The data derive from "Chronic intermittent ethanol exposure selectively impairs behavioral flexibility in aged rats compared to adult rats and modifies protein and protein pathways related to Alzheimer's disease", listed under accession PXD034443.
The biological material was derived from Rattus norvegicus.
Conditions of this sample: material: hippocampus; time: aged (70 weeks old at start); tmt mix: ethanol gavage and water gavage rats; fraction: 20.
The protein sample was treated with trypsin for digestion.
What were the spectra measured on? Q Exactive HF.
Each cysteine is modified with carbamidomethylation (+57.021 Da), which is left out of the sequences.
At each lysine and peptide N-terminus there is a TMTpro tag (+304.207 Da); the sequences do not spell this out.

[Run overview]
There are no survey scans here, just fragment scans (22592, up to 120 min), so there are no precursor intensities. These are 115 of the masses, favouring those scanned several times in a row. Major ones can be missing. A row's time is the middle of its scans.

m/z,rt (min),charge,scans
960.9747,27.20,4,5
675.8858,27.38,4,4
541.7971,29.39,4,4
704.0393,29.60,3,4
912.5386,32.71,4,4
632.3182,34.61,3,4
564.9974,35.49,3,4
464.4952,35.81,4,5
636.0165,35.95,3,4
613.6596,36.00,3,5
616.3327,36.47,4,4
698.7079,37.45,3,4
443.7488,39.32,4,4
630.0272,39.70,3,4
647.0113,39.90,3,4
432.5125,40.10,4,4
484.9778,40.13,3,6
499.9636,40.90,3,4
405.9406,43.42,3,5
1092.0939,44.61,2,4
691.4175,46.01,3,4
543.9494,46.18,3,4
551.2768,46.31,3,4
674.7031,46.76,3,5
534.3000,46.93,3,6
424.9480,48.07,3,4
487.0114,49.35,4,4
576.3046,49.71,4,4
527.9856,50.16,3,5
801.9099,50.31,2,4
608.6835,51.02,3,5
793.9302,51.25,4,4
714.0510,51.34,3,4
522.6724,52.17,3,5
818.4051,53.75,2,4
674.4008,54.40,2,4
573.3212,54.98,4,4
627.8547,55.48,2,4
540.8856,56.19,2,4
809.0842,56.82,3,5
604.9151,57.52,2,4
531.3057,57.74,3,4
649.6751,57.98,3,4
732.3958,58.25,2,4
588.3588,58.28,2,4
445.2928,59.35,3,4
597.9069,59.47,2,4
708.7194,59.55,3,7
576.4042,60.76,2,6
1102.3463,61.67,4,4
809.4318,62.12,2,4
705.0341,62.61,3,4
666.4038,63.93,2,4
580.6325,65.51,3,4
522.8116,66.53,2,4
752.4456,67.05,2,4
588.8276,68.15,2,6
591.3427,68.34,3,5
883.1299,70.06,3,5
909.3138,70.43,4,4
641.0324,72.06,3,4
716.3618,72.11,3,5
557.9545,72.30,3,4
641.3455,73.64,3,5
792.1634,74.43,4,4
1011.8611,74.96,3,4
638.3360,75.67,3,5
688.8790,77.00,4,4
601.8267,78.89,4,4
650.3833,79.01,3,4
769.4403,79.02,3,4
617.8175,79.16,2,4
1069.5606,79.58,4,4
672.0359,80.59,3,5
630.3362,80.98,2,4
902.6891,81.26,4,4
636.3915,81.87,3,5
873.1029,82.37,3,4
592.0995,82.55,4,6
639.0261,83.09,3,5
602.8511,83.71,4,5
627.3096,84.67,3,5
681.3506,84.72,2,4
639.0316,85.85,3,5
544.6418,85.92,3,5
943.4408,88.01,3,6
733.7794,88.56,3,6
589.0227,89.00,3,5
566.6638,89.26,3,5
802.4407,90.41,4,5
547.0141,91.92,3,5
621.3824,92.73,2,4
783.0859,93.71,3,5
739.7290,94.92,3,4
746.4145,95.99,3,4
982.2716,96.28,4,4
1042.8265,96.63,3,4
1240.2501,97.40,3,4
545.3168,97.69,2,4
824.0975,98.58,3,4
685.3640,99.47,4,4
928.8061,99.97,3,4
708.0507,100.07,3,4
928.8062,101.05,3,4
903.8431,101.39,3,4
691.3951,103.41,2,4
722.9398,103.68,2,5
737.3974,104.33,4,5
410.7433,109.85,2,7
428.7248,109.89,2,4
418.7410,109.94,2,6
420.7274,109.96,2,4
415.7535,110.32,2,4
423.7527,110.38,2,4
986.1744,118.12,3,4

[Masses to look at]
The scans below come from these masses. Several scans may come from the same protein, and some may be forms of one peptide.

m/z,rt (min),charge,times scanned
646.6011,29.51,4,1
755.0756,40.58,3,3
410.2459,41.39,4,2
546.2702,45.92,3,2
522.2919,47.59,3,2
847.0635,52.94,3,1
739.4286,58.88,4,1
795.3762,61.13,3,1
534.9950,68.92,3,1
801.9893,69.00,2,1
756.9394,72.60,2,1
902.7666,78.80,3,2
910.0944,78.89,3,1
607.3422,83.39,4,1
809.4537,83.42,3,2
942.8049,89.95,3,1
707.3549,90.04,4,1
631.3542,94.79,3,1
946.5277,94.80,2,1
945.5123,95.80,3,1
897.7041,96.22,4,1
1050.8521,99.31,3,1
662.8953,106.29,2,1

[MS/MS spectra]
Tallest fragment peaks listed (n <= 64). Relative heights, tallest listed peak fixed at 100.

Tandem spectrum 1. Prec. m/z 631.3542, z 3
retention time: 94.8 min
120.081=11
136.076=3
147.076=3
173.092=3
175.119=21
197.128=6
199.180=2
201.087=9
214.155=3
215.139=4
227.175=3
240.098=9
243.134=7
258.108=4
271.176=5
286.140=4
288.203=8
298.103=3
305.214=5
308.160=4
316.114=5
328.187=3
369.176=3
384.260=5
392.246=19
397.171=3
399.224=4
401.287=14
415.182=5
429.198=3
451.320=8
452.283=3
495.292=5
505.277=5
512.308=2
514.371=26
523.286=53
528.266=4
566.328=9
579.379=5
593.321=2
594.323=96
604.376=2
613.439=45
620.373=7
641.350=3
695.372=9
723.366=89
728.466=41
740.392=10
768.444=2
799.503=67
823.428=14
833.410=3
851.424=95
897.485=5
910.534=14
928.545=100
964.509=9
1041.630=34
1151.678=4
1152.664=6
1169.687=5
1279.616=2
Assignments: 175.119 = y1 +R | 288.203 = y2 +L | 401.287 = y3 +L | 514.371 = y4 +I | 613.439 = y5 +V | 728.466 = y6 +D | 799.503 = y7 +A | 928.545 = y8 +E | 1041.630 = y9 +I | 1169.687 = y10 +Q | 392.246 = b1 +S | 523.286 = b2 +M | 594.323 = b3 +A | 723.366 = b4 +E | 851.424 = b5 +Q | 964.509 = b6 +I | 1279.616 = b9 +EAD | 271.176 = y2-17 | 384.260 = y3-17 | 910.534 = y8-18 | 512.308 = y9-18^2 | 1151.678 = y10-18 | 1152.664 = y10-17 | 641.350 = y11-17^2 | 505.277 = b2-18 | 833.410 = b5-18 | 495.292 = a2 | 566.328 = a3 | 695.372 = a4 | 823.428 = a5 | 173.092 = internal-AE-28 | 199.180 = internal-IL-28 | 201.087 = internal-AE | 215.139 = internal-IE-28 | 227.175 = internal-IL | 240.098 = internal-EQ-18 | 243.134 = internal-IE | 258.108 = internal-EQ | 286.140 = internal-ADV | 298.103 = internal-EAD-18 | 316.114 = internal-EAD | 328.187 = internal-DVI | 399.224 = internal-ADVI | 415.182 = internal-EADV | 429.198 = internal-IEAD | 305.214 = tag ion
Peptide: SMAEQIEADVILLR [99%]
Protein: GTP-binding protein 1 (Gtpbp1, D2XV59)

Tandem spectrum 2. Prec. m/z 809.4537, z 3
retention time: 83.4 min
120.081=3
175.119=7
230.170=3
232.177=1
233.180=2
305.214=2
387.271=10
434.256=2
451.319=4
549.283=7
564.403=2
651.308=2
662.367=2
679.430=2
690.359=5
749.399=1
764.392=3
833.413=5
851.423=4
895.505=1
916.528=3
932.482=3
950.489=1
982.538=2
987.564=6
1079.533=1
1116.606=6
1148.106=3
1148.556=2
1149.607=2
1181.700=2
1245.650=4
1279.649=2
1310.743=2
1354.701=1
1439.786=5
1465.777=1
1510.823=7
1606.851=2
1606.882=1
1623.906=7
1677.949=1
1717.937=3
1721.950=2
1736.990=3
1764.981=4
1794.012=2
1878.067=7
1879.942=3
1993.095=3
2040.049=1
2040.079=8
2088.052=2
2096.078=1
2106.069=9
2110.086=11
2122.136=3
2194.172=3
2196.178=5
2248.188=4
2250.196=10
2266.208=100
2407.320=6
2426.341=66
Assignments: 175.119 = y1 +R | 387.271 = y3 +LV | 690.359 = y6 +GMD | 916.528 = y8 +LL | 987.564 = y9 +A | 1116.606 = y10 +E | 1245.650 = y11 +E | 1677.949 = y12 +K | 1764.981 = y13 +S | 1878.067 = y14 +I | 1993.095 = y15 +D | 434.256 = b1 +E | 549.283 = b2 +D | 662.367 = b3 +I | 749.399 = b4 +S | 1181.700 = b5 +K | 1310.743 = b6 +E | 1439.786 = b7 +E | 1510.823 = b8 +A | 1623.906 = b9 +L | 1736.990 = b10 +L | 1794.012 = b11 +G | 2040.079 = b13 +MD | 1606.882 = b9-17 | 2426.341 = prec | 305.214 = tag ion
Peptide: EDISKEEALLGMDLVR [99%]
Protein: Secernin 3 (Scrn3, A0A0G2K189)
Likely interfering peptide: GECISVESFMSSEDIK [z=3] - 451.319 = y1 | 564.403 = y2 | 651.308 = b3 | 679.430 = y3 | 764.392 = b4 | 851.423 = b5 | 895.505 = y5 | 950.489 = b6 | 982.538 = y6 | 1079.533 = b7

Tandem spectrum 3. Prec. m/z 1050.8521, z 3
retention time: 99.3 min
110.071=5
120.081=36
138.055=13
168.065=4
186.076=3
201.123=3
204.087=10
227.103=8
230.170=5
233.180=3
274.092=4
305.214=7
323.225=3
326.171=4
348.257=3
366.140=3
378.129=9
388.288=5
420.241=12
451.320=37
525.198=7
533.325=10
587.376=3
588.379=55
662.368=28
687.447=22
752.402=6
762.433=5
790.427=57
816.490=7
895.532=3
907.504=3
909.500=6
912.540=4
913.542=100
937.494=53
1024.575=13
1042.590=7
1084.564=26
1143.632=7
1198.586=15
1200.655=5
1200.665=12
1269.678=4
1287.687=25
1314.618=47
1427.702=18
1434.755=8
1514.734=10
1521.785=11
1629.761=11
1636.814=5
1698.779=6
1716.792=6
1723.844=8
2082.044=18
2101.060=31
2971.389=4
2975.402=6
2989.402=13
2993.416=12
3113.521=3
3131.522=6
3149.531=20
Assignments: 451.320 = y1 +K | 588.379 = y2 +H | 687.447 = y3 +V | 816.490 = y4 +E | 913.542 = y5 +P | 1042.590 = y6 +E | 1143.632 = y7 +T | 1200.655 = y8 +G | 1287.687 = y9 +S | 1434.755 = y10 +F | 1521.785 = y11 +S | 1636.814 = y12 +D | 1723.844 = y13 +S | 420.241 = b1 +D | 533.325 = b2 +L | 662.368 = b3 +E | 790.427 = b4 +Q | 937.494 = b5 +F | 1084.564 = b6 +F | 1314.618 = b8 +DD | 1427.702 = b9 +L | 1514.734 = b10 +S | 1629.761 = b11 +D | 1716.792 = b12 +S | 895.532 = y5-18 | 1024.575 = y6-18 | 1269.678 = y9-18 | 1698.779 = b12-18 | 762.433 = a4 | 909.500 = a5 | 201.123 = internal-LS | 227.103 = internal-EP | 326.171 = internal-PEV | 378.129 = internal-FDD | 525.198 = internal-FFDD | 110.071 = immonium H | 120.081 = immonium F | 305.214 = tag ion
Peptide: DLEQFFDDLSDSFSGTEPEVHK [99%]
Protein: Anaphase-promoting complex subunit 5 (Anapc5, A1L1K3)

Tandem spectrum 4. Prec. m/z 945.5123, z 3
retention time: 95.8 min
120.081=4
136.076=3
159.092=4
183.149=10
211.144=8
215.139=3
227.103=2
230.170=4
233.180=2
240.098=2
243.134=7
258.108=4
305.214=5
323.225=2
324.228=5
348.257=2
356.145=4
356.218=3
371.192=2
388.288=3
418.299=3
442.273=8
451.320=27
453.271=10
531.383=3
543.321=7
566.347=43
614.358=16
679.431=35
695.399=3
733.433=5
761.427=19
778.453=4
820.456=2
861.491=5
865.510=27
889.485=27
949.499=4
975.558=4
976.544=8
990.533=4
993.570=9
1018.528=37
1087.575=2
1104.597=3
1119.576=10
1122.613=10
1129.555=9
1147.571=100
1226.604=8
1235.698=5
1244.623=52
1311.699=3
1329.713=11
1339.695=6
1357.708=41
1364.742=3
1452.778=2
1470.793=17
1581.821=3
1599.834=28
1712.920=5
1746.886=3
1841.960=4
Assignments: 451.320 = y1 +K | 566.347 = y2 +D | 679.431 = y3 +I | 865.510 = y4 +W | 993.570 = y5 +Q | 1122.613 = y6 +E | 1235.698 = y7 +L | 1364.742 = y8 +E | 442.273 = b1 +H | 543.321 = b2 +T | 614.358 = b3 +A | 761.427 = b4 +F | 889.485 = b5 +Q | 1018.528 = b6 +E | 1147.571 = b7 +E | 1244.623 = b8 +P | 1357.708 = b9 +I | 1470.793 = b10 +L | 1599.834 = b11 +E | 1712.920 = b12 +L | 1841.960 = b13 +E | 975.558 = y5-18 | 976.544 = y5-17 | 1104.597 = y6-18 | 1129.555 = b7-18 | 1226.604 = b8-18 | 1339.695 = b9-18 | 1452.778 = b10-18 | 1581.821 = b11-18 | 733.433 = a4 | 861.491 = a5 | 990.533 = a6 | 1119.576 = a7 | 1329.713 = a9 | 183.149 = internal-PI-28 | 211.144 = internal-PI | 215.139 = internal-LE-28 | 227.103 = internal-EP | 240.098 = internal-QE-18 | 243.134 = internal-LE | 258.108 = internal-QE | 324.228 = internal-PIL | 356.145 = internal-EEP | 356.218 = internal-ILE | 371.192 = internal-LEQ | 453.271 = internal-EPIL | 695.399 = internal-PILELE | 120.081 = immonium F | 159.092 = immonium W | 305.214 = tag ion
Peptide: HTAFQEEPILELEQWIDK [99%]
Protein: Metabolism of cobalamin associated B (Mmab, A0ABK0L5G5)

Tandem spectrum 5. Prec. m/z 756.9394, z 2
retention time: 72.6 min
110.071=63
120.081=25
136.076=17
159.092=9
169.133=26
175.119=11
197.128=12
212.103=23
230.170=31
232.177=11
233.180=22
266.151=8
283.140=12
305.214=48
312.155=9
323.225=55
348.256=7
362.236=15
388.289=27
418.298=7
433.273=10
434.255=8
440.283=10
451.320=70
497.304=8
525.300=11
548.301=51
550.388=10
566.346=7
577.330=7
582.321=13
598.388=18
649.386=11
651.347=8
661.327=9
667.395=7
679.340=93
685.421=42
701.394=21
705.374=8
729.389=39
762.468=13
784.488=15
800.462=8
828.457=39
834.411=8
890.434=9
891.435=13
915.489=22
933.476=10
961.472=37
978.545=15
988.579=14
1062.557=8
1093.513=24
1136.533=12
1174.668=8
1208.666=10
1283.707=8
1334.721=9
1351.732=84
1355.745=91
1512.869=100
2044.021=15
Assignments: 451.320 = y1 +K | 598.388 = y2 +F | 685.421 = y3 +S | 784.488 = y4 +V | 988.579 = y6 +GF | 362.236 = b1 +G | 525.300 = b2 +Y | 582.321 = b3 +G | 729.389 = b4 +F | 828.457 = b5 +V | 915.489 = b6 +S | 1062.557 = b7 +F | 497.304 = a2 | 701.394 = a4 | 800.462 = a5 | 1512.869 = prec | 120.081 = immonium F | 136.076 = immonium Y | 305.214 = tag ion
Peptide: GYGFVSFK [99%]
Protein: RNA-binding protein 42 (Rbm42, Q6AXT7)

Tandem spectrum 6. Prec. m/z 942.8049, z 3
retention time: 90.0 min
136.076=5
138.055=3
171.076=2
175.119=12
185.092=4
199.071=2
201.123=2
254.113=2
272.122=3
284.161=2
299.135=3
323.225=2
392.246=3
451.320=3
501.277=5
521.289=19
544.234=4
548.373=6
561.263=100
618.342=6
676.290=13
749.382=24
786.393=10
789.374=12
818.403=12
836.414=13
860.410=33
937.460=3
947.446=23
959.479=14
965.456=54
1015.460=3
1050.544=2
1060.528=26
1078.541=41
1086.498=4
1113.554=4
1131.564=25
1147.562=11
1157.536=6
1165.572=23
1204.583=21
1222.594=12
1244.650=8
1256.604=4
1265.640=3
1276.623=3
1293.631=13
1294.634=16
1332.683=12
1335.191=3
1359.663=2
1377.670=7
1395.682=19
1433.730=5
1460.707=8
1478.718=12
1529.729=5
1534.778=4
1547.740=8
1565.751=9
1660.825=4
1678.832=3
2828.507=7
Assignments: 175.119 = y1 +R | 561.263 = y5 | 676.290 = y6 +D | 789.374 = y7 +L | 860.410 = y8 +A | 959.479 = y9 +V | 1060.528 = y10 +T | 1131.564 = y11 +A | 1244.650 = y12 +L | 392.246 = b1 +S | 521.289 = b2 +E | 618.342 = b3 +P | 749.382 = b4 +M | 836.414 = b5 +S | 965.456 = b6 +E | 1078.541 = b7 +L | 1165.572 = b8 +S | 1222.594 = b9 +G | 1293.631 = b10 +A | 544.234 = y5-17 | 1113.554 = y11-18 | 818.403 = b5-18 | 947.446 = b6-18 | 1147.562 = b8-18 | 1204.583 = b9-18 | 937.460 = a6 | 1050.544 = a7 | 1265.640 = a10 | 185.092 = internal-PS | 201.123 = internal-LS | 254.113 = internal-PSS-18 | 272.122 = internal-PSS | 1294.634 = b10 M+1
Peptide: SEPMSELSGATTSLATVALDPSSDR [99%]
Protein: RCG27287, isoform CRA_a (Slc12a6, A6HP46)

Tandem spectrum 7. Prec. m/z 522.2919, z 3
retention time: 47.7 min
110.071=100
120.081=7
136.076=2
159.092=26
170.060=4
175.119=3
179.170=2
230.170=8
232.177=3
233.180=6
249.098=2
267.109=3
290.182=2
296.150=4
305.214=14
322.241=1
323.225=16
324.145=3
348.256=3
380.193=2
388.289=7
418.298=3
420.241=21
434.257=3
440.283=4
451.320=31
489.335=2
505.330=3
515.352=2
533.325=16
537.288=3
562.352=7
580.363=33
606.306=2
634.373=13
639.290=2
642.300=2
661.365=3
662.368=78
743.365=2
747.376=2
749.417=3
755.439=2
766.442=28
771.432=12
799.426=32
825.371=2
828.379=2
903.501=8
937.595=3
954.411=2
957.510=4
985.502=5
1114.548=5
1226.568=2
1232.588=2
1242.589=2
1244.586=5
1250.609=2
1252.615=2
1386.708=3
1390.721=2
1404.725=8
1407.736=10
Assignments: 451.320 = y1 +K | 580.363 = y2 +E | 766.442 = y3 +W | 903.501 = y4 +H | 420.241 = b1 +D | 533.325 = b2 +L | 662.368 = b3 +E | 799.426 = b4 +H | 985.502 = b5 +W | 1114.548 = b6 +E | 562.352 = y2-18 | 749.417 = y3-17 | 505.330 = a2 | 634.373 = a3 | 771.432 = a4 | 957.510 = a5 | 249.098 = internal-EH-18 | 267.109 = internal-EH | 296.150 = internal-HW-28 | 324.145 = internal-HW | 380.193 = internal-LEH | 110.071 = immonium H | 159.092 = immonium W | 305.214 = tag ion
Peptide: DLEHWEK [99%]
Protein: RNA polymerase II-associated protein 3 (Rpap3, Q68FQ7)

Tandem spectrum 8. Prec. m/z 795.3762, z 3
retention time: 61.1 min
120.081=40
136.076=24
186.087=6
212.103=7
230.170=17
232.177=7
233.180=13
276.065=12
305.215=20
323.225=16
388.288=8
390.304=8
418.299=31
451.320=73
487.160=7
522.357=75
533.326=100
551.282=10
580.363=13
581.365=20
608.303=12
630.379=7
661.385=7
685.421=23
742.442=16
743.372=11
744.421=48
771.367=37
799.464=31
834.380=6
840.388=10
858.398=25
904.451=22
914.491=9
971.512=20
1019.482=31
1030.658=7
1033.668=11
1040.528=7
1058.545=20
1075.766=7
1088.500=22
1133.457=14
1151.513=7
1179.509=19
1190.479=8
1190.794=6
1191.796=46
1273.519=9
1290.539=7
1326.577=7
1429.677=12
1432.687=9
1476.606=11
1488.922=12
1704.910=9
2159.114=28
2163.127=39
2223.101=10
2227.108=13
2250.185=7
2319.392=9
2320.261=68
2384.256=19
Assignments: 451.320 = y1 +K | 522.357 = y2 +A | 685.421 = y3 +Y | 742.442 = y4 +G | 799.464 = y5 +G | 914.491 = y6 +D | 971.512 = y7 +G | 1058.545 = y8 +S | 418.299 = b1 +I | 533.326 = b2 +D | 630.379 = b3 +P | 744.421 = b4 +N | 904.451 = b5 +C | 1019.482 = b6 +D | 1179.509 = b7 +C | 1326.577 = b8 +F | 1040.528 = y8-18 | 390.304 = a1 | 1151.513 = a7 | 212.103 = internal-PN | 276.065 = internal-CD | 487.160 = internal-DPNC | 120.081 = immonium F | 136.076 = immonium Y | 305.215 = tag ion
Peptide: IDPNCDCFSGDGGYAK [99%]
Protein: Teneurin transmembrane protein 1 (Tenm1, A0ABK0LR19)

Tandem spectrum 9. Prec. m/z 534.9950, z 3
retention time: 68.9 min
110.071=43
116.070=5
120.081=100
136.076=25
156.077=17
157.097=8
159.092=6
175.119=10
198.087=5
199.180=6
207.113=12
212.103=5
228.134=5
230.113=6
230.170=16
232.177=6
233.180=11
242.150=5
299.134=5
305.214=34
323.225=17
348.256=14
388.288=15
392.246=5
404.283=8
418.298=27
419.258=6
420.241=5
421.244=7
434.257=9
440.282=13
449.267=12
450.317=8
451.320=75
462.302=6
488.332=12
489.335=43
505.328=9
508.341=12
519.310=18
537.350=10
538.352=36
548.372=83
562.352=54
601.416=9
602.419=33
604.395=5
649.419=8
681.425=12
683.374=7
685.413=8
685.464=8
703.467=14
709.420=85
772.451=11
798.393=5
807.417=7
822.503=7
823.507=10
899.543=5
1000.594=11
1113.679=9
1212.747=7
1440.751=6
Assignments: 451.320 = y1 +K | 538.352 = y2 +S | 772.451 = y4 +SF | 418.298 = b1 +I | 489.335 = b2 +A | 602.419 = b3 +L | 703.467 = b4 +T | 120.081 = immonium F | 305.214 = tag ion
Peptide: IALTQSFSK [99%]
Protein: Disco-interacting protein 2 homolog C (Dip2c, D3ZZB0)

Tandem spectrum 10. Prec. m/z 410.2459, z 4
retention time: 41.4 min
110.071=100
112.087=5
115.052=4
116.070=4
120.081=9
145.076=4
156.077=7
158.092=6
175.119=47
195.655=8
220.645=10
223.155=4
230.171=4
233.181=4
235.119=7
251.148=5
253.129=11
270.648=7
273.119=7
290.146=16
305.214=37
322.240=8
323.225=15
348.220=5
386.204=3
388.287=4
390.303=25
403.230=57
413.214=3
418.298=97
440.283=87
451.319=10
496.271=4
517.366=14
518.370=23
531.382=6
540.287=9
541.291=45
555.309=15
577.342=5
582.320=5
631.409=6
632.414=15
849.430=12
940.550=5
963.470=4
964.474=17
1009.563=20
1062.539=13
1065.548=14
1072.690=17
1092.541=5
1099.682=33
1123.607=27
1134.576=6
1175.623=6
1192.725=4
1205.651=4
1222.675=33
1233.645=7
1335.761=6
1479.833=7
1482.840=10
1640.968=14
Assignments: nothing assigned
Peptide: not identified

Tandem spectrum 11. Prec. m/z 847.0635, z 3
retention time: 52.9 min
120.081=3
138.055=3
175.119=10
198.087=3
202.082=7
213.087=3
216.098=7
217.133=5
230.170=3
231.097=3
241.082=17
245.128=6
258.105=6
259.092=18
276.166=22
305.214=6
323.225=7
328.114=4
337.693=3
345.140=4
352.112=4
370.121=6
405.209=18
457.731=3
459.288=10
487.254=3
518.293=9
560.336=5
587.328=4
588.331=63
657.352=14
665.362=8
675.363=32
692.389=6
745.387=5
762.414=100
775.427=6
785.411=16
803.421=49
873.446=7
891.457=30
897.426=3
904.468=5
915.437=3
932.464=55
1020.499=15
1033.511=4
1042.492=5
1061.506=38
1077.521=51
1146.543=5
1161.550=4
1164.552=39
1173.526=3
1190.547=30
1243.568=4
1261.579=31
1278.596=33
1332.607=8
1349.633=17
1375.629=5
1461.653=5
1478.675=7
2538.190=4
Assignments: 175.119 = y1 +R | 276.166 = y2 +T | 405.209 = y3 +E | 518.293 = y4 +I | 665.362 = y5 +F | 762.414 = y6 +P | 891.457 = y7 +E | 1020.499 = y8 +E | 1077.521 = y9 +G | 1164.552 = y10 +S | 1278.596 = y11 +N | 1349.633 = y12 +A | 1478.675 = y13 +E | 459.288 = b2 +PG | 588.331 = b3 +E | 675.363 = b4 +S | 803.421 = b5 +Q | 932.464 = b6 +E | 1061.506 = b7 +E | 1190.547 = b8 +E | 1261.579 = b9 +A | 1375.629 = b10 +N | 745.387 = y6-17 | 873.446 = y7-18 | 1146.543 = y10-18 | 1332.607 = y12-17 | 1461.653 = y13-17 | 657.352 = b4-18 | 785.411 = b5-18 | 915.437 = b6-17 | 1173.526 = b8-17 | 1243.568 = b9-18 | 560.336 = a3 | 775.427 = a5 | 904.468 = a6 | 1033.511 = a7 | 198.087 = internal-SQ-18 | 202.082 = internal-NS | 213.087 = internal-ET-18 | 216.098 = internal-SQ | 217.133 = internal-PF-28 | 231.097 = internal-ET | 241.082 = internal-EE-18 | 245.128 = internal-PF | 259.092 = internal-EE | 345.140 = internal-ESQ | 487.254 = internal-EPFI | 120.081 = immonium F | 305.214 = tag ion
Peptide: PGESQEEEANSGEEPFIETR [99%]
Protein: Beclin-1 (Becn1, Q91XJ1)

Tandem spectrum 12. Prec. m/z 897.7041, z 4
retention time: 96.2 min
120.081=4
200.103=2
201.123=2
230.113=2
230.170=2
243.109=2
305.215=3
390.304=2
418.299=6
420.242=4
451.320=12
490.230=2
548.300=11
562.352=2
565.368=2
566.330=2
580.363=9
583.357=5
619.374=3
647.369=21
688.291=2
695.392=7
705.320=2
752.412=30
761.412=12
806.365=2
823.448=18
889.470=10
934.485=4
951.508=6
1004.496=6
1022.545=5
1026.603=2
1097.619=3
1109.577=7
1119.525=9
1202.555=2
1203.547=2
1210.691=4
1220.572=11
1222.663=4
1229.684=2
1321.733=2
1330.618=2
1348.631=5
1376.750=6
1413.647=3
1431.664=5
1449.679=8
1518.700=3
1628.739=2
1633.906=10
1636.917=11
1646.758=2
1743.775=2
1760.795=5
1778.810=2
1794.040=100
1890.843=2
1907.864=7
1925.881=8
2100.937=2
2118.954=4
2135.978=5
Assignments: 451.320 = y1 +K | 580.363 = y2 +E | 695.392 = y3 +D | 752.412 = y4 +G | 823.448 = y5 +A | 951.508 = y6 +Q | 1022.545 = y7 +A | 1109.577 = y8 +S | 1222.663 = y9 +L | 1321.733 = y10 +V | 420.242 = b1 +D | 548.300 = b2 +Q | 647.369 = b3 +V | 761.412 = b4 +N | 889.470 = b5 +Q | 1004.496 = b6 +D | 1119.525 = b7 +D | 1220.572 = b8 +T | 1348.631 = b9 +Q | 1449.679 = b10 +T | 1778.810 = b13 +SQN | 1925.881 = b14 +F | 562.352 = y2-18 | 934.485 = y6-17 | 1202.555 = b8-18 | 1203.547 = b8-17 | 1330.618 = b9-18 | 1431.664 = b10-18 | 1518.700 = b11-18 | 1646.758 = b12-18 | 1760.795 = b13-18 | 1907.864 = b14-18 | 2135.978 = b16-18 | 619.374 = a3 | 200.103 = internal-AQ | 201.123 = internal-LS | 230.113 = internal-TQ | 243.109 = internal-NQ | 490.230 = internal-NFLD | 120.081 = immonium F | 305.215 = tag ion
Peptide: DQVNQDDTQTSQNFLDIVLSAQAGDEK [99%]
Protein: Cytochrome P450 4X1 (Cyp4x1, Q8K4D6)

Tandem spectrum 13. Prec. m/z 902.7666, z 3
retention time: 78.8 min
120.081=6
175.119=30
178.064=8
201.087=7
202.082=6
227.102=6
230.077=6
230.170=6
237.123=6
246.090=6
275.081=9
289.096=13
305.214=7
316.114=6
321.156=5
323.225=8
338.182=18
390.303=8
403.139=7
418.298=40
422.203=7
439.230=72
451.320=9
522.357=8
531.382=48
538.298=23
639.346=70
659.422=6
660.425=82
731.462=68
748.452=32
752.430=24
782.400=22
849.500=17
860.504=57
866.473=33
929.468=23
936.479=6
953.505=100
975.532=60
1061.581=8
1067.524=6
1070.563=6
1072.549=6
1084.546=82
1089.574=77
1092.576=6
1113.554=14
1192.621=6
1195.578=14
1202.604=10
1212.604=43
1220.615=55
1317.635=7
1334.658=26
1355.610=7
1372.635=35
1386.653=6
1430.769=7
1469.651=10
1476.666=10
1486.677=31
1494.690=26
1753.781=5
Assignments: 175.119 = y1 +R | 338.182 = y2 +Y | 439.230 = y3 +T | 538.298 = y4 +V | 639.346 = y5 +T | 752.430 = y6 +I | 866.473 = y7 +N | 953.505 = y8 +S | 1084.546 = y9 +M | 1212.604 = y10 +Q | 1372.635 = y11 +C | 1486.677 = y12 +N | 418.298 = b1 +L | 531.382 = b2 +I | 660.425 = b3 +E | 731.462 = b4 +A | 860.504 = b5 +E | 975.532 = b6 +D | 1089.574 = b7 +N | 1220.615 = b8 +M | 1334.658 = b9 +N | 1494.690 = b10 +C | 1753.781 = b12 +QM | 321.156 = y2-17 | 422.203 = y3-17 | 936.479 = y8-17 | 1067.524 = y9-17 | 1195.578 = y10-17 | 1355.610 = y11-17 | 1469.651 = y12-17 | 1072.549 = b7-17 | 1202.604 = b8-18 | 1317.635 = b9-17 | 1476.666 = b10-18 | 390.303 = a1 | 1061.581 = a7 | 1192.621 = a8 | 201.087 = internal-EA | 202.082 = internal-SN | 230.077 = internal-DN | 246.090 = internal-NM | 275.081 = internal-NC | 289.096 = internal-CQ | 316.114 = internal-AED | 403.139 = internal-NCQ | 305.214 = tag ion
Peptide: LIEAEDNMNCQMSNITVTYR [99%]
Protein: Small nuclear ribonucleoprotein Sm D3 (Snrpd3, A0ABK0L1P4)

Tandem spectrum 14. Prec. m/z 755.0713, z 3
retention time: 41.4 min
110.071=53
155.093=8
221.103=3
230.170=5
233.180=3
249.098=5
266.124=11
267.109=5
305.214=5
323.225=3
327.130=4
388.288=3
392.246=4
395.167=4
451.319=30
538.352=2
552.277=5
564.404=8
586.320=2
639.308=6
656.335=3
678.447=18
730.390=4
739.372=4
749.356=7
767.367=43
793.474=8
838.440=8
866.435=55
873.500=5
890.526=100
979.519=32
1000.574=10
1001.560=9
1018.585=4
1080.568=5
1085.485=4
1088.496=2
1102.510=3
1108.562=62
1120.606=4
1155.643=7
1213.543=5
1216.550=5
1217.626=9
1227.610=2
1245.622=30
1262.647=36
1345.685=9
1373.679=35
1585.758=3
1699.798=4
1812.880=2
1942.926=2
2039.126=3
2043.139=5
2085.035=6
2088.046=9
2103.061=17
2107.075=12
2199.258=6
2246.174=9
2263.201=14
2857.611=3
Assignments: 451.319 = y1 +K | 564.404 = y2 +I | 678.447 = y3 +N | 793.474 = y4 +D | 890.526 = y5 +P | 1018.585 = y6 +Q | 1155.643 = y7 +H | 392.246 = b1 +S | 552.277 = b2 +C | 639.308 = b3 +S | 767.367 = b4 +Q | 866.435 = b5 +V | 979.519 = b6 +L | 1108.562 = b7 +E | 1245.622 = b8 +H | 1373.679 = b9 +Q | 1585.758 = b11 +PD | 1699.798 = b12 +N | 1812.880 = b13 +I | 873.500 = y5-17 | 1000.574 = y6-18 | 1001.560 = y6-17 | 749.356 = b4-18 | 1227.610 = b8-18 | 739.372 = a4 | 838.440 = a5 | 1080.568 = a7 | 1217.626 = a8 | 1345.685 = a9 | 2263.201 = prec | 249.098 = internal-EH-18 | 266.124 = internal-HQ | 267.109 = internal-EH | 327.130 = internal-PDN | 395.167 = internal-EHQ | 110.071 = immonium H | 305.214 = tag ion
Peptide: SCSQVLEHQPDNIK [99%]
Protein: Peptidyl-prolyl cis-trans isomerase FKBP8 (Fkbp8, Q3B7U9)

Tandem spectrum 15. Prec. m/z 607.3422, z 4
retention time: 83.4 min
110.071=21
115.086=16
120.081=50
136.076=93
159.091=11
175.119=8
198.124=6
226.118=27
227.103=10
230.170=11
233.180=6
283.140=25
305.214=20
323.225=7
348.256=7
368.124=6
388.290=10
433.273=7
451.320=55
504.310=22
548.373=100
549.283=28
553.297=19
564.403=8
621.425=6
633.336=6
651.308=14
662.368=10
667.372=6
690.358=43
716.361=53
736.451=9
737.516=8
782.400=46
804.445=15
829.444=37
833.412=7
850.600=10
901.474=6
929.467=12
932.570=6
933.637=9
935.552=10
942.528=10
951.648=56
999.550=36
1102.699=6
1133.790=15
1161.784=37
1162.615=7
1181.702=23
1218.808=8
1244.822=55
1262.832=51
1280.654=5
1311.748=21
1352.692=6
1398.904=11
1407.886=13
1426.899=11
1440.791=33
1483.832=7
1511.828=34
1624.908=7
The same neutral mass as scan 2, at another charge and at about the same time. Shared peaks include scan 2's b2, b3, b5, y1 and y6.
Assignments: 175.119 = y1 +R | 633.336 = y5 | 690.358 = y6 +G | 549.283 = b2 +ED | 662.368 = b3 +I | 1181.702 = b5 +SK | 305.214 = tag ion
Peptide: EDISKEEALLGMDLVR [90%]
Protein: Secernin 3 (Scrn3, A0A0G2K189)

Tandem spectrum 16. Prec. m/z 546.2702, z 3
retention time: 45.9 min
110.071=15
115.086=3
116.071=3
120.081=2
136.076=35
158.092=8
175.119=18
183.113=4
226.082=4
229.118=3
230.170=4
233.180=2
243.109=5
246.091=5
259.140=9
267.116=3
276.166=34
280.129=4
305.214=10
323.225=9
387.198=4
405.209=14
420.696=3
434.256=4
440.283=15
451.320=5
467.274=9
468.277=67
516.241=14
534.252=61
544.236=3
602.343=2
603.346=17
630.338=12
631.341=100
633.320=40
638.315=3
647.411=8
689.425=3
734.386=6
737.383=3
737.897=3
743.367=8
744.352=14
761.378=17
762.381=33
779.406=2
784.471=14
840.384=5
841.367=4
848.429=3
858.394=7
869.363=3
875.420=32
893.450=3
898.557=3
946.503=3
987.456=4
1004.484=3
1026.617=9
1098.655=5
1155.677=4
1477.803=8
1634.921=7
Assignments: 175.119 = y1 +R | 276.166 = y2 +T | 405.209 = y3 +E | 534.252 = y4 +E | 633.320 = y5 +V | 761.378 = y6 +Q | 875.420 = y7 +N | 468.277 = b1 +Y | 631.341 = b2 +Y | 762.381 = b3 +M | 1004.484 = b5 +NQ | 158.092 = y1-17 | 259.140 = y2-17 | 387.198 = y3-18 | 516.241 = y4-18 | 743.367 = y6-18 | 744.352 = y6-17 | 858.394 = y7-17 | 987.456 = b5-17 | 440.283 = a1 | 603.346 = a2 | 734.386 = a3 | 229.118 = internal-VE | 243.109 = internal-NQ | 246.091 = internal-MN | 136.076 = immonium Y | 305.214 = tag ion
Peptide: YYMNQVEETR [99%]
Protein: Thimet oligopeptidase (Thop1, P24155)

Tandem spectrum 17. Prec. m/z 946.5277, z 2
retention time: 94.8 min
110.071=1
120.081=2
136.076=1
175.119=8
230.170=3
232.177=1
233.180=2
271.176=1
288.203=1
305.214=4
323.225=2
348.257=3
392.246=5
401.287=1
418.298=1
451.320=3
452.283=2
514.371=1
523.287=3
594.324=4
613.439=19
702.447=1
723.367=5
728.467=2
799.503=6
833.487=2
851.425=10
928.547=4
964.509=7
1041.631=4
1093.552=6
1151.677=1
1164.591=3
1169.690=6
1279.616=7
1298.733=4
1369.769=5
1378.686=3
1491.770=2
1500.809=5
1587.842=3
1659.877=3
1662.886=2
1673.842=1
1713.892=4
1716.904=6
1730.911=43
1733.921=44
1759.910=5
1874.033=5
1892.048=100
Same neutral mass as scan 1, at another charge and at about the same time. Recurring here: scan 1's y3, y4, y5, y6, y7, y8, y9 and y10.
Assignments: 175.119 = y1 +R | 288.203 = y2 +L | 401.287 = y3 +L | 514.371 = y4 +I | 613.439 = y5 +V | 728.467 = y6 +D | 799.503 = y7 +A | 928.547 = y8 +E | 1041.631 = y9 +I | 1169.690 = y10 +Q | 1298.733 = y11 +E | 1369.769 = y12 +A | 1500.809 = y13 +M | 392.246 = b1 +S | 523.287 = b2 +M | 594.324 = b3 +A | 723.367 = b4 +E | 851.425 = b5 +Q | 964.509 = b6 +I | 1093.552 = b7 +E | 1164.591 = b8 +A | 1279.616 = b9 +D | 1378.686 = b10 +V | 1491.770 = b11 +I | 271.176 = y2-17 | 1151.677 = y10-18 | 1892.048 = prec | 305.214 = tag ion
Peptide: SMAEQIEADVILLR [99%]
Protein: GTP-binding protein 1 (Gtpbp1, D2XV59)

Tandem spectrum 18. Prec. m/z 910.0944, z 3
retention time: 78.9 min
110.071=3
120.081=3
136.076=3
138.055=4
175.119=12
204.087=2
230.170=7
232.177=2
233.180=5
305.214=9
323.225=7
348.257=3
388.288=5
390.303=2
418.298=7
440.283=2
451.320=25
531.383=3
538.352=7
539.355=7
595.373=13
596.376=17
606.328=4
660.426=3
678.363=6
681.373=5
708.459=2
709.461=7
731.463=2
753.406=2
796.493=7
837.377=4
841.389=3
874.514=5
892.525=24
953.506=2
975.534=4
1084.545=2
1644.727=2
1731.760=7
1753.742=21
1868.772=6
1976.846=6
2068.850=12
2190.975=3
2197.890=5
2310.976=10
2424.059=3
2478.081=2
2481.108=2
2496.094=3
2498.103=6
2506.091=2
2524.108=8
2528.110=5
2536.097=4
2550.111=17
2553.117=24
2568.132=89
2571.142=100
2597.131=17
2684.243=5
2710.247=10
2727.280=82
Assignments: 175.119 = y1 +R | 953.506 = y8 | 1084.545 = y9 +M | 1731.760 = y14 | 1868.772 = y15 +D(+21.98) | 2068.850 = y17 +AE | 2197.890 = y18 +E | 2310.976 = y19 +I | 418.298 = b1 +L | 531.383 = b2 +I | 660.426 = b3 +E | 731.463 = b4 +A | 1644.727 = b11 | 1976.846 = b14 +MSN | 2190.975 = b16 +IT | 390.303 = a1 | 136.076 = immonium Y | 305.214 = tag ion
Peptide: LIEAEDNMNCQMSNITVTYR, carrying a sodium ion in place of a proton (+21.982 Da) at an undetermined site [40%]
Protein: Small nuclear ribonucleoprotein Sm D3 (Snrpd3, A0ABK0L1P4), if the peptide is right

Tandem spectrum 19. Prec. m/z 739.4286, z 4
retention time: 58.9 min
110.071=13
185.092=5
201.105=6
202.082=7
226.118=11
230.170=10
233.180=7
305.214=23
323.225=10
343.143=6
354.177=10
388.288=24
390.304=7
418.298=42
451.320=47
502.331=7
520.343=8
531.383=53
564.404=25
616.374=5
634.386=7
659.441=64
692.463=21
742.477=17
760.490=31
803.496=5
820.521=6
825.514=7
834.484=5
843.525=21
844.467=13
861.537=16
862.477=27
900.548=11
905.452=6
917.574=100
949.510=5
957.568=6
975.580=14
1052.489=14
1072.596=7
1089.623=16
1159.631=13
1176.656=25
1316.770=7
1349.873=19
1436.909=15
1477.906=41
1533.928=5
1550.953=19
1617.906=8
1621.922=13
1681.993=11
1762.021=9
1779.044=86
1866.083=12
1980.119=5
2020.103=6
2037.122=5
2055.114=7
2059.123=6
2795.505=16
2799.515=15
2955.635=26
Assignments: 451.320 = y1 +K | 564.404 = y2 +I | 692.463 = y3 +Q | 820.521 = y4 +Q | 917.574 = y5 +P | 1349.873 = y6 +K | 1436.909 = y7 +S | 1550.953 = y8 +N | 1681.993 = y9 +M | 1779.044 = y10 +P | 1866.083 = y11 +S | 1980.119 = y12 +N | 418.298 = b1 +L | 531.383 = b2 +L | 659.441 = b3 +Q | 760.490 = b4 +T | 861.537 = b5 +T | 975.580 = b6 +N | 1089.623 = b7 +N | 1176.656 = b8 +S | 803.496 = y4-17 | 900.548 = y5-17 | 1533.928 = y8-17 | 1762.021 = y10-17 | 742.477 = b4-18 | 843.525 = b5-18 | 957.568 = b6-18 | 1072.596 = b7-17 | 1159.631 = b8-17 | 2020.103 = b13-18 | 390.304 = a1 | 185.092 = internal-SP | 202.082 = internal-NS | 226.118 = internal-PQ | 343.143 = internal-PMN | 354.177 = internal-PQQ | 502.331 = internal-SK-18 | 520.343 = internal-SK | 616.374 = internal-NSK-18 | 634.386 = internal-NSK | 862.477 = internal-PMNSK | 305.214 = tag ion
Peptide: LLQTTNNSPMNSKPQQIK [99%]
Protein: GTP-binding protein 1 (Gtpbp1, D2XV59)

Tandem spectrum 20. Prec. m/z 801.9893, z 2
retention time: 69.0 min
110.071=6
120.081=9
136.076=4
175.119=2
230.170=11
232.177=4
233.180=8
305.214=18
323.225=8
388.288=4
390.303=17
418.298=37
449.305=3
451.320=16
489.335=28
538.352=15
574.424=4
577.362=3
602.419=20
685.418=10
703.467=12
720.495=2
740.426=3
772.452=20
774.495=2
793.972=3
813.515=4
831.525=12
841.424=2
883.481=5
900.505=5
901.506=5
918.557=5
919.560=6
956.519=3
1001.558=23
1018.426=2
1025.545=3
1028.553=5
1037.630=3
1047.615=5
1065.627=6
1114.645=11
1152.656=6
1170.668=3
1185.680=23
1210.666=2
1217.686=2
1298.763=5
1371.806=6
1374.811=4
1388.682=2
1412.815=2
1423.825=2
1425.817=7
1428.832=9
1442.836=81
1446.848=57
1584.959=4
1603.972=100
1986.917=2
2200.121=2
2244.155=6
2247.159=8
The same neutral mass as scan 9, in a different charge state and at about the same time. The peaks in common include scan 9's b1, b2, b3, b4, y1, y2 and y4.
Assignments: 451.320 = y1 +K | 538.352 = y2 +S | 685.418 = y3 +F | 772.452 = y4 +S | 900.505 = y5 +Q | 1001.558 = y6 +T | 1114.645 = y7 +L | 1185.680 = y8 +A | 418.298 = b1 +I | 489.335 = b2 +A | 602.419 = b3 +L | 703.467 = b4 +T | 831.525 = b5 +Q | 918.557 = b6 +S | 1065.627 = b7 +F | 1152.656 = b8 +S | 883.481 = y5-17 | 813.515 = b5-18 | 1047.615 = b7-18 | 390.303 = a1 | 574.424 = a3 | 1037.630 = a7 | 120.081 = immonium F | 305.214 = tag ion | 901.506 = y5 M+1 | 919.560 = b6 M+1
Peptide: IALTQSFSK [99%]
Protein: Disco-interacting protein 2 homolog C (Dip2c, D3ZZB0)

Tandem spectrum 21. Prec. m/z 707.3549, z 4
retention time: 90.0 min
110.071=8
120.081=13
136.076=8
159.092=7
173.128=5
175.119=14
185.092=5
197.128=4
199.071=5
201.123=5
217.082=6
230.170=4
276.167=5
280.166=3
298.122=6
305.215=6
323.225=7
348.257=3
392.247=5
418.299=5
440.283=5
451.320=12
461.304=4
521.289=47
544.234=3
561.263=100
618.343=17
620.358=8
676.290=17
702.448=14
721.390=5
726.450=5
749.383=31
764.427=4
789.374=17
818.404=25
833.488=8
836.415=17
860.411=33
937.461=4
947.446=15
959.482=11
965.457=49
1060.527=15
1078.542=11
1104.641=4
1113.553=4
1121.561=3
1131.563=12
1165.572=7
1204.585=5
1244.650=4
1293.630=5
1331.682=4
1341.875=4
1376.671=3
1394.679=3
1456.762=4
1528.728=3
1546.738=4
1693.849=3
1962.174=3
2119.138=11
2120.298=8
The same neutral mass as scan 6, in a different charge state and at about the same time. Shared peaks include scan 6's y5, y6, y7, y8, y9, y10, y11 and y12.
Assignments: 175.119 = y1 +R | 561.263 = y5 | 676.290 = y6 +D | 789.374 = y7 +L | 860.411 = y8 +A | 959.482 = y9 +V | 1060.527 = y10 +T | 1131.563 = y11 +A | 1244.650 = y12 +L | 1331.682 = y13 +S | 392.247 = b1 +S | 521.289 = b2 +E | 618.343 = b3 +P | 749.383 = b4 +M | 836.415 = b5 +S | 965.457 = b6 +E | 1078.542 = b7 +L | 1165.572 = b8 +S | 1293.630 = b10 +GA | 1394.679 = b11 +T | 544.234 = y5-17 | 1113.553 = y11-18 | 818.404 = b5-18 | 947.446 = b6-18 | 1204.585 = b9-18 | 1376.671 = b11-18 | 721.390 = a4 | 937.461 = a6 | 173.128 = internal-LS-28 | 185.092 = internal-PS | 199.071 = internal-SE-18 | 201.123 = internal-LS | 217.082 = internal-SE | 305.215 = tag ion
Peptide: SEPMSELSGATTSLATVALDPSSDR [99%]
Protein: RCG27287, isoform CRA_a (Slc12a6, A6HP46)

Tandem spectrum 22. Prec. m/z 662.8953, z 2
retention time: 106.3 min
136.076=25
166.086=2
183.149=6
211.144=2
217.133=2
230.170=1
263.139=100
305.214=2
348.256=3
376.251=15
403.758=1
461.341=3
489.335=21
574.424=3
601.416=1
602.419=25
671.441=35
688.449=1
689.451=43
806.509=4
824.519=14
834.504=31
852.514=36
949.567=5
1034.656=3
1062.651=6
Assignments: 166.086 = y1 +F | 263.139 = y2 +P | 376.251 = b1 +A | 489.335 = b2 +L | 602.419 = b3 +L | 689.451 = b4 +S | 852.514 = b5 +Y | 949.567 = b6 +P | 1062.651 = b7 +L | 671.441 = b4-18 | 834.504 = b5-18 | 348.256 = a1 | 461.341 = a2 | 574.424 = a3 | 824.519 = a5 | 1034.656 = a7 | 183.149 = internal-PL-28 | 211.144 = internal-PL | 136.076 = immonium Y | 305.214 = tag ion
Peptide: ALLSYPLPF [99%]
Protein: Vesicular inhibitory amino acid transporter (Slc32a1, O35458)

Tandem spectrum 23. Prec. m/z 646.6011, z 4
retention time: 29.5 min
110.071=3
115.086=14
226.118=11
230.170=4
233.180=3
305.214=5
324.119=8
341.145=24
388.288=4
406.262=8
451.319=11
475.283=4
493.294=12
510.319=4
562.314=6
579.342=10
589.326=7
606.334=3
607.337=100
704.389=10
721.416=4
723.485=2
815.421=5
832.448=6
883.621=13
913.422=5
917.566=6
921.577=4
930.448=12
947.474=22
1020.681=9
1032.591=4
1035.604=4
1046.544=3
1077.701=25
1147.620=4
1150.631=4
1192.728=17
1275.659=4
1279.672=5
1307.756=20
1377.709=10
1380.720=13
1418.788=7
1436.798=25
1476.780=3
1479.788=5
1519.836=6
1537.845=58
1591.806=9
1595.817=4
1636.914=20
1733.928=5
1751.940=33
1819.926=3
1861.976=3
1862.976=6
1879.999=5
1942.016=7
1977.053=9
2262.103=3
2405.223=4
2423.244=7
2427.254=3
Assignments: 451.319 = y1 +K | 883.621 = y2 +K | 1020.681 = y3 +H | 1077.701 = y4 +G | 1192.728 = y5 +D | 1307.756 = y6 +D | 1436.798 = y7 +E | 1537.845 = y8 +T | 1636.914 = y9 +V | 1751.940 = y10 +D | 1879.999 = y11 +Q | 1977.053 = y12 +P | 406.262 = b1 +T | 493.294 = b2 +S | 607.337 = b3 +N | 704.389 = b4 +P | 832.448 = b5 +Q | 947.474 = b6 +D | 1046.544 = b7 +V | 1418.788 = y7-18 | 1519.836 = y8-18 | 1733.928 = y10-18 | 1861.976 = y11-18 | 1862.976 = y11-17 | 475.283 = b2-18 | 589.326 = b3-18 | 815.421 = b5-17 | 930.448 = b6-17 | 579.342 = a3 | 226.118 = internal-PQ | 341.145 = internal-PQD | 110.071 = immonium H | 305.214 = tag ion
Peptide: TSNPQDVTEDDGHKK [99%]
Protein: a variant or close relative of RCG27287, isoform CRA_a (Slc12a6, A6HP46)

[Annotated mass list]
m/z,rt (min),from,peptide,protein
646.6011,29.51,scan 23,TSNPQDVTEDDGHKK,a variant or close relative of Slc12a6
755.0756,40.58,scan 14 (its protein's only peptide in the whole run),SCSQVLEHQPDNIK,Fkbp8 (rests on one peptide)
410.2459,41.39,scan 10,no label,-
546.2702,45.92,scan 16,YYMNQVEETR,Thop1
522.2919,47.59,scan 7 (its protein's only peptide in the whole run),DLEHWEK,Rpap3 (rests on one peptide)
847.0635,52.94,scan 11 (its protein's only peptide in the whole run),PGESQEEEANSGEEPFIETR,Becn1 (rests on one peptide)
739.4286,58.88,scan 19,LLQTTNNSPMNSKPQQIK,Gtpbp1
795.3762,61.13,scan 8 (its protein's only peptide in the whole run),IDPNCDCFSGDGGYAK,Tenm1 (rests on one peptide)
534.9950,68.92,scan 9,IALTQSFSK,Dip2c
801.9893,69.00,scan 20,IALTQSFSK,Dip2c
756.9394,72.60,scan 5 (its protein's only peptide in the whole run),GYGFVSFK,Rbm42 (rests on one peptide)
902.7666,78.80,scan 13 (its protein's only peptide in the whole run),LIEAEDNMNCQMSNITVTYR,Snrpd3 (rests on one peptide)
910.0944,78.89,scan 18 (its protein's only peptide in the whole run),LIEAEDNMNCQMSNITVTYR with a sodium ion in place of a proton (+21.982 Da) (unlocalised) (only a guess),"Snrpd3, if the peptide is right (rests on one peptide)"
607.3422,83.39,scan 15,EDISKEEALLGMDLVR,Scrn3
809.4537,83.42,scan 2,EDISKEEALLGMDLVR,Scrn3
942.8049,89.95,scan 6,SEPMSELSGATTSLATVALDPSSDR,Slc12a6
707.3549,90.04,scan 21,SEPMSELSGATTSLATVALDPSSDR,Slc12a6
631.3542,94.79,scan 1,SMAEQIEADVILLR,Gtpbp1
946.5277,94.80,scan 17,SMAEQIEADVILLR,Gtpbp1
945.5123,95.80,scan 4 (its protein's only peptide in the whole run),HTAFQEEPILELEQWIDK,Mmab (rests on one peptide)
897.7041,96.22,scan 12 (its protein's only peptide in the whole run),DQVNQDDTQTSQNFLDIVLSAQAGDEK,Cyp4x1 (rests on one peptide)
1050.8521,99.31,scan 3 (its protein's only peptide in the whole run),DLEQFFDDLSDSFSGTEPEVHK,Anapc5 (rests on one peptide)
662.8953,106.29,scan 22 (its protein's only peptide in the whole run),ALLSYPLPF,Slc32a1 (rests on one peptide)

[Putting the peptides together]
- Scans 1, 17 and 19: 2 peptides of GTP-binding protein 1 (Gtpbp1, D2XV59). These scans cover residues 122-135 and 573-590 of its 669 residues.
- Scans 6, 21 and 23: 2 peptides of RCG27287, isoform CRA_a (Slc12a6, A6HP46) or of its close relatives.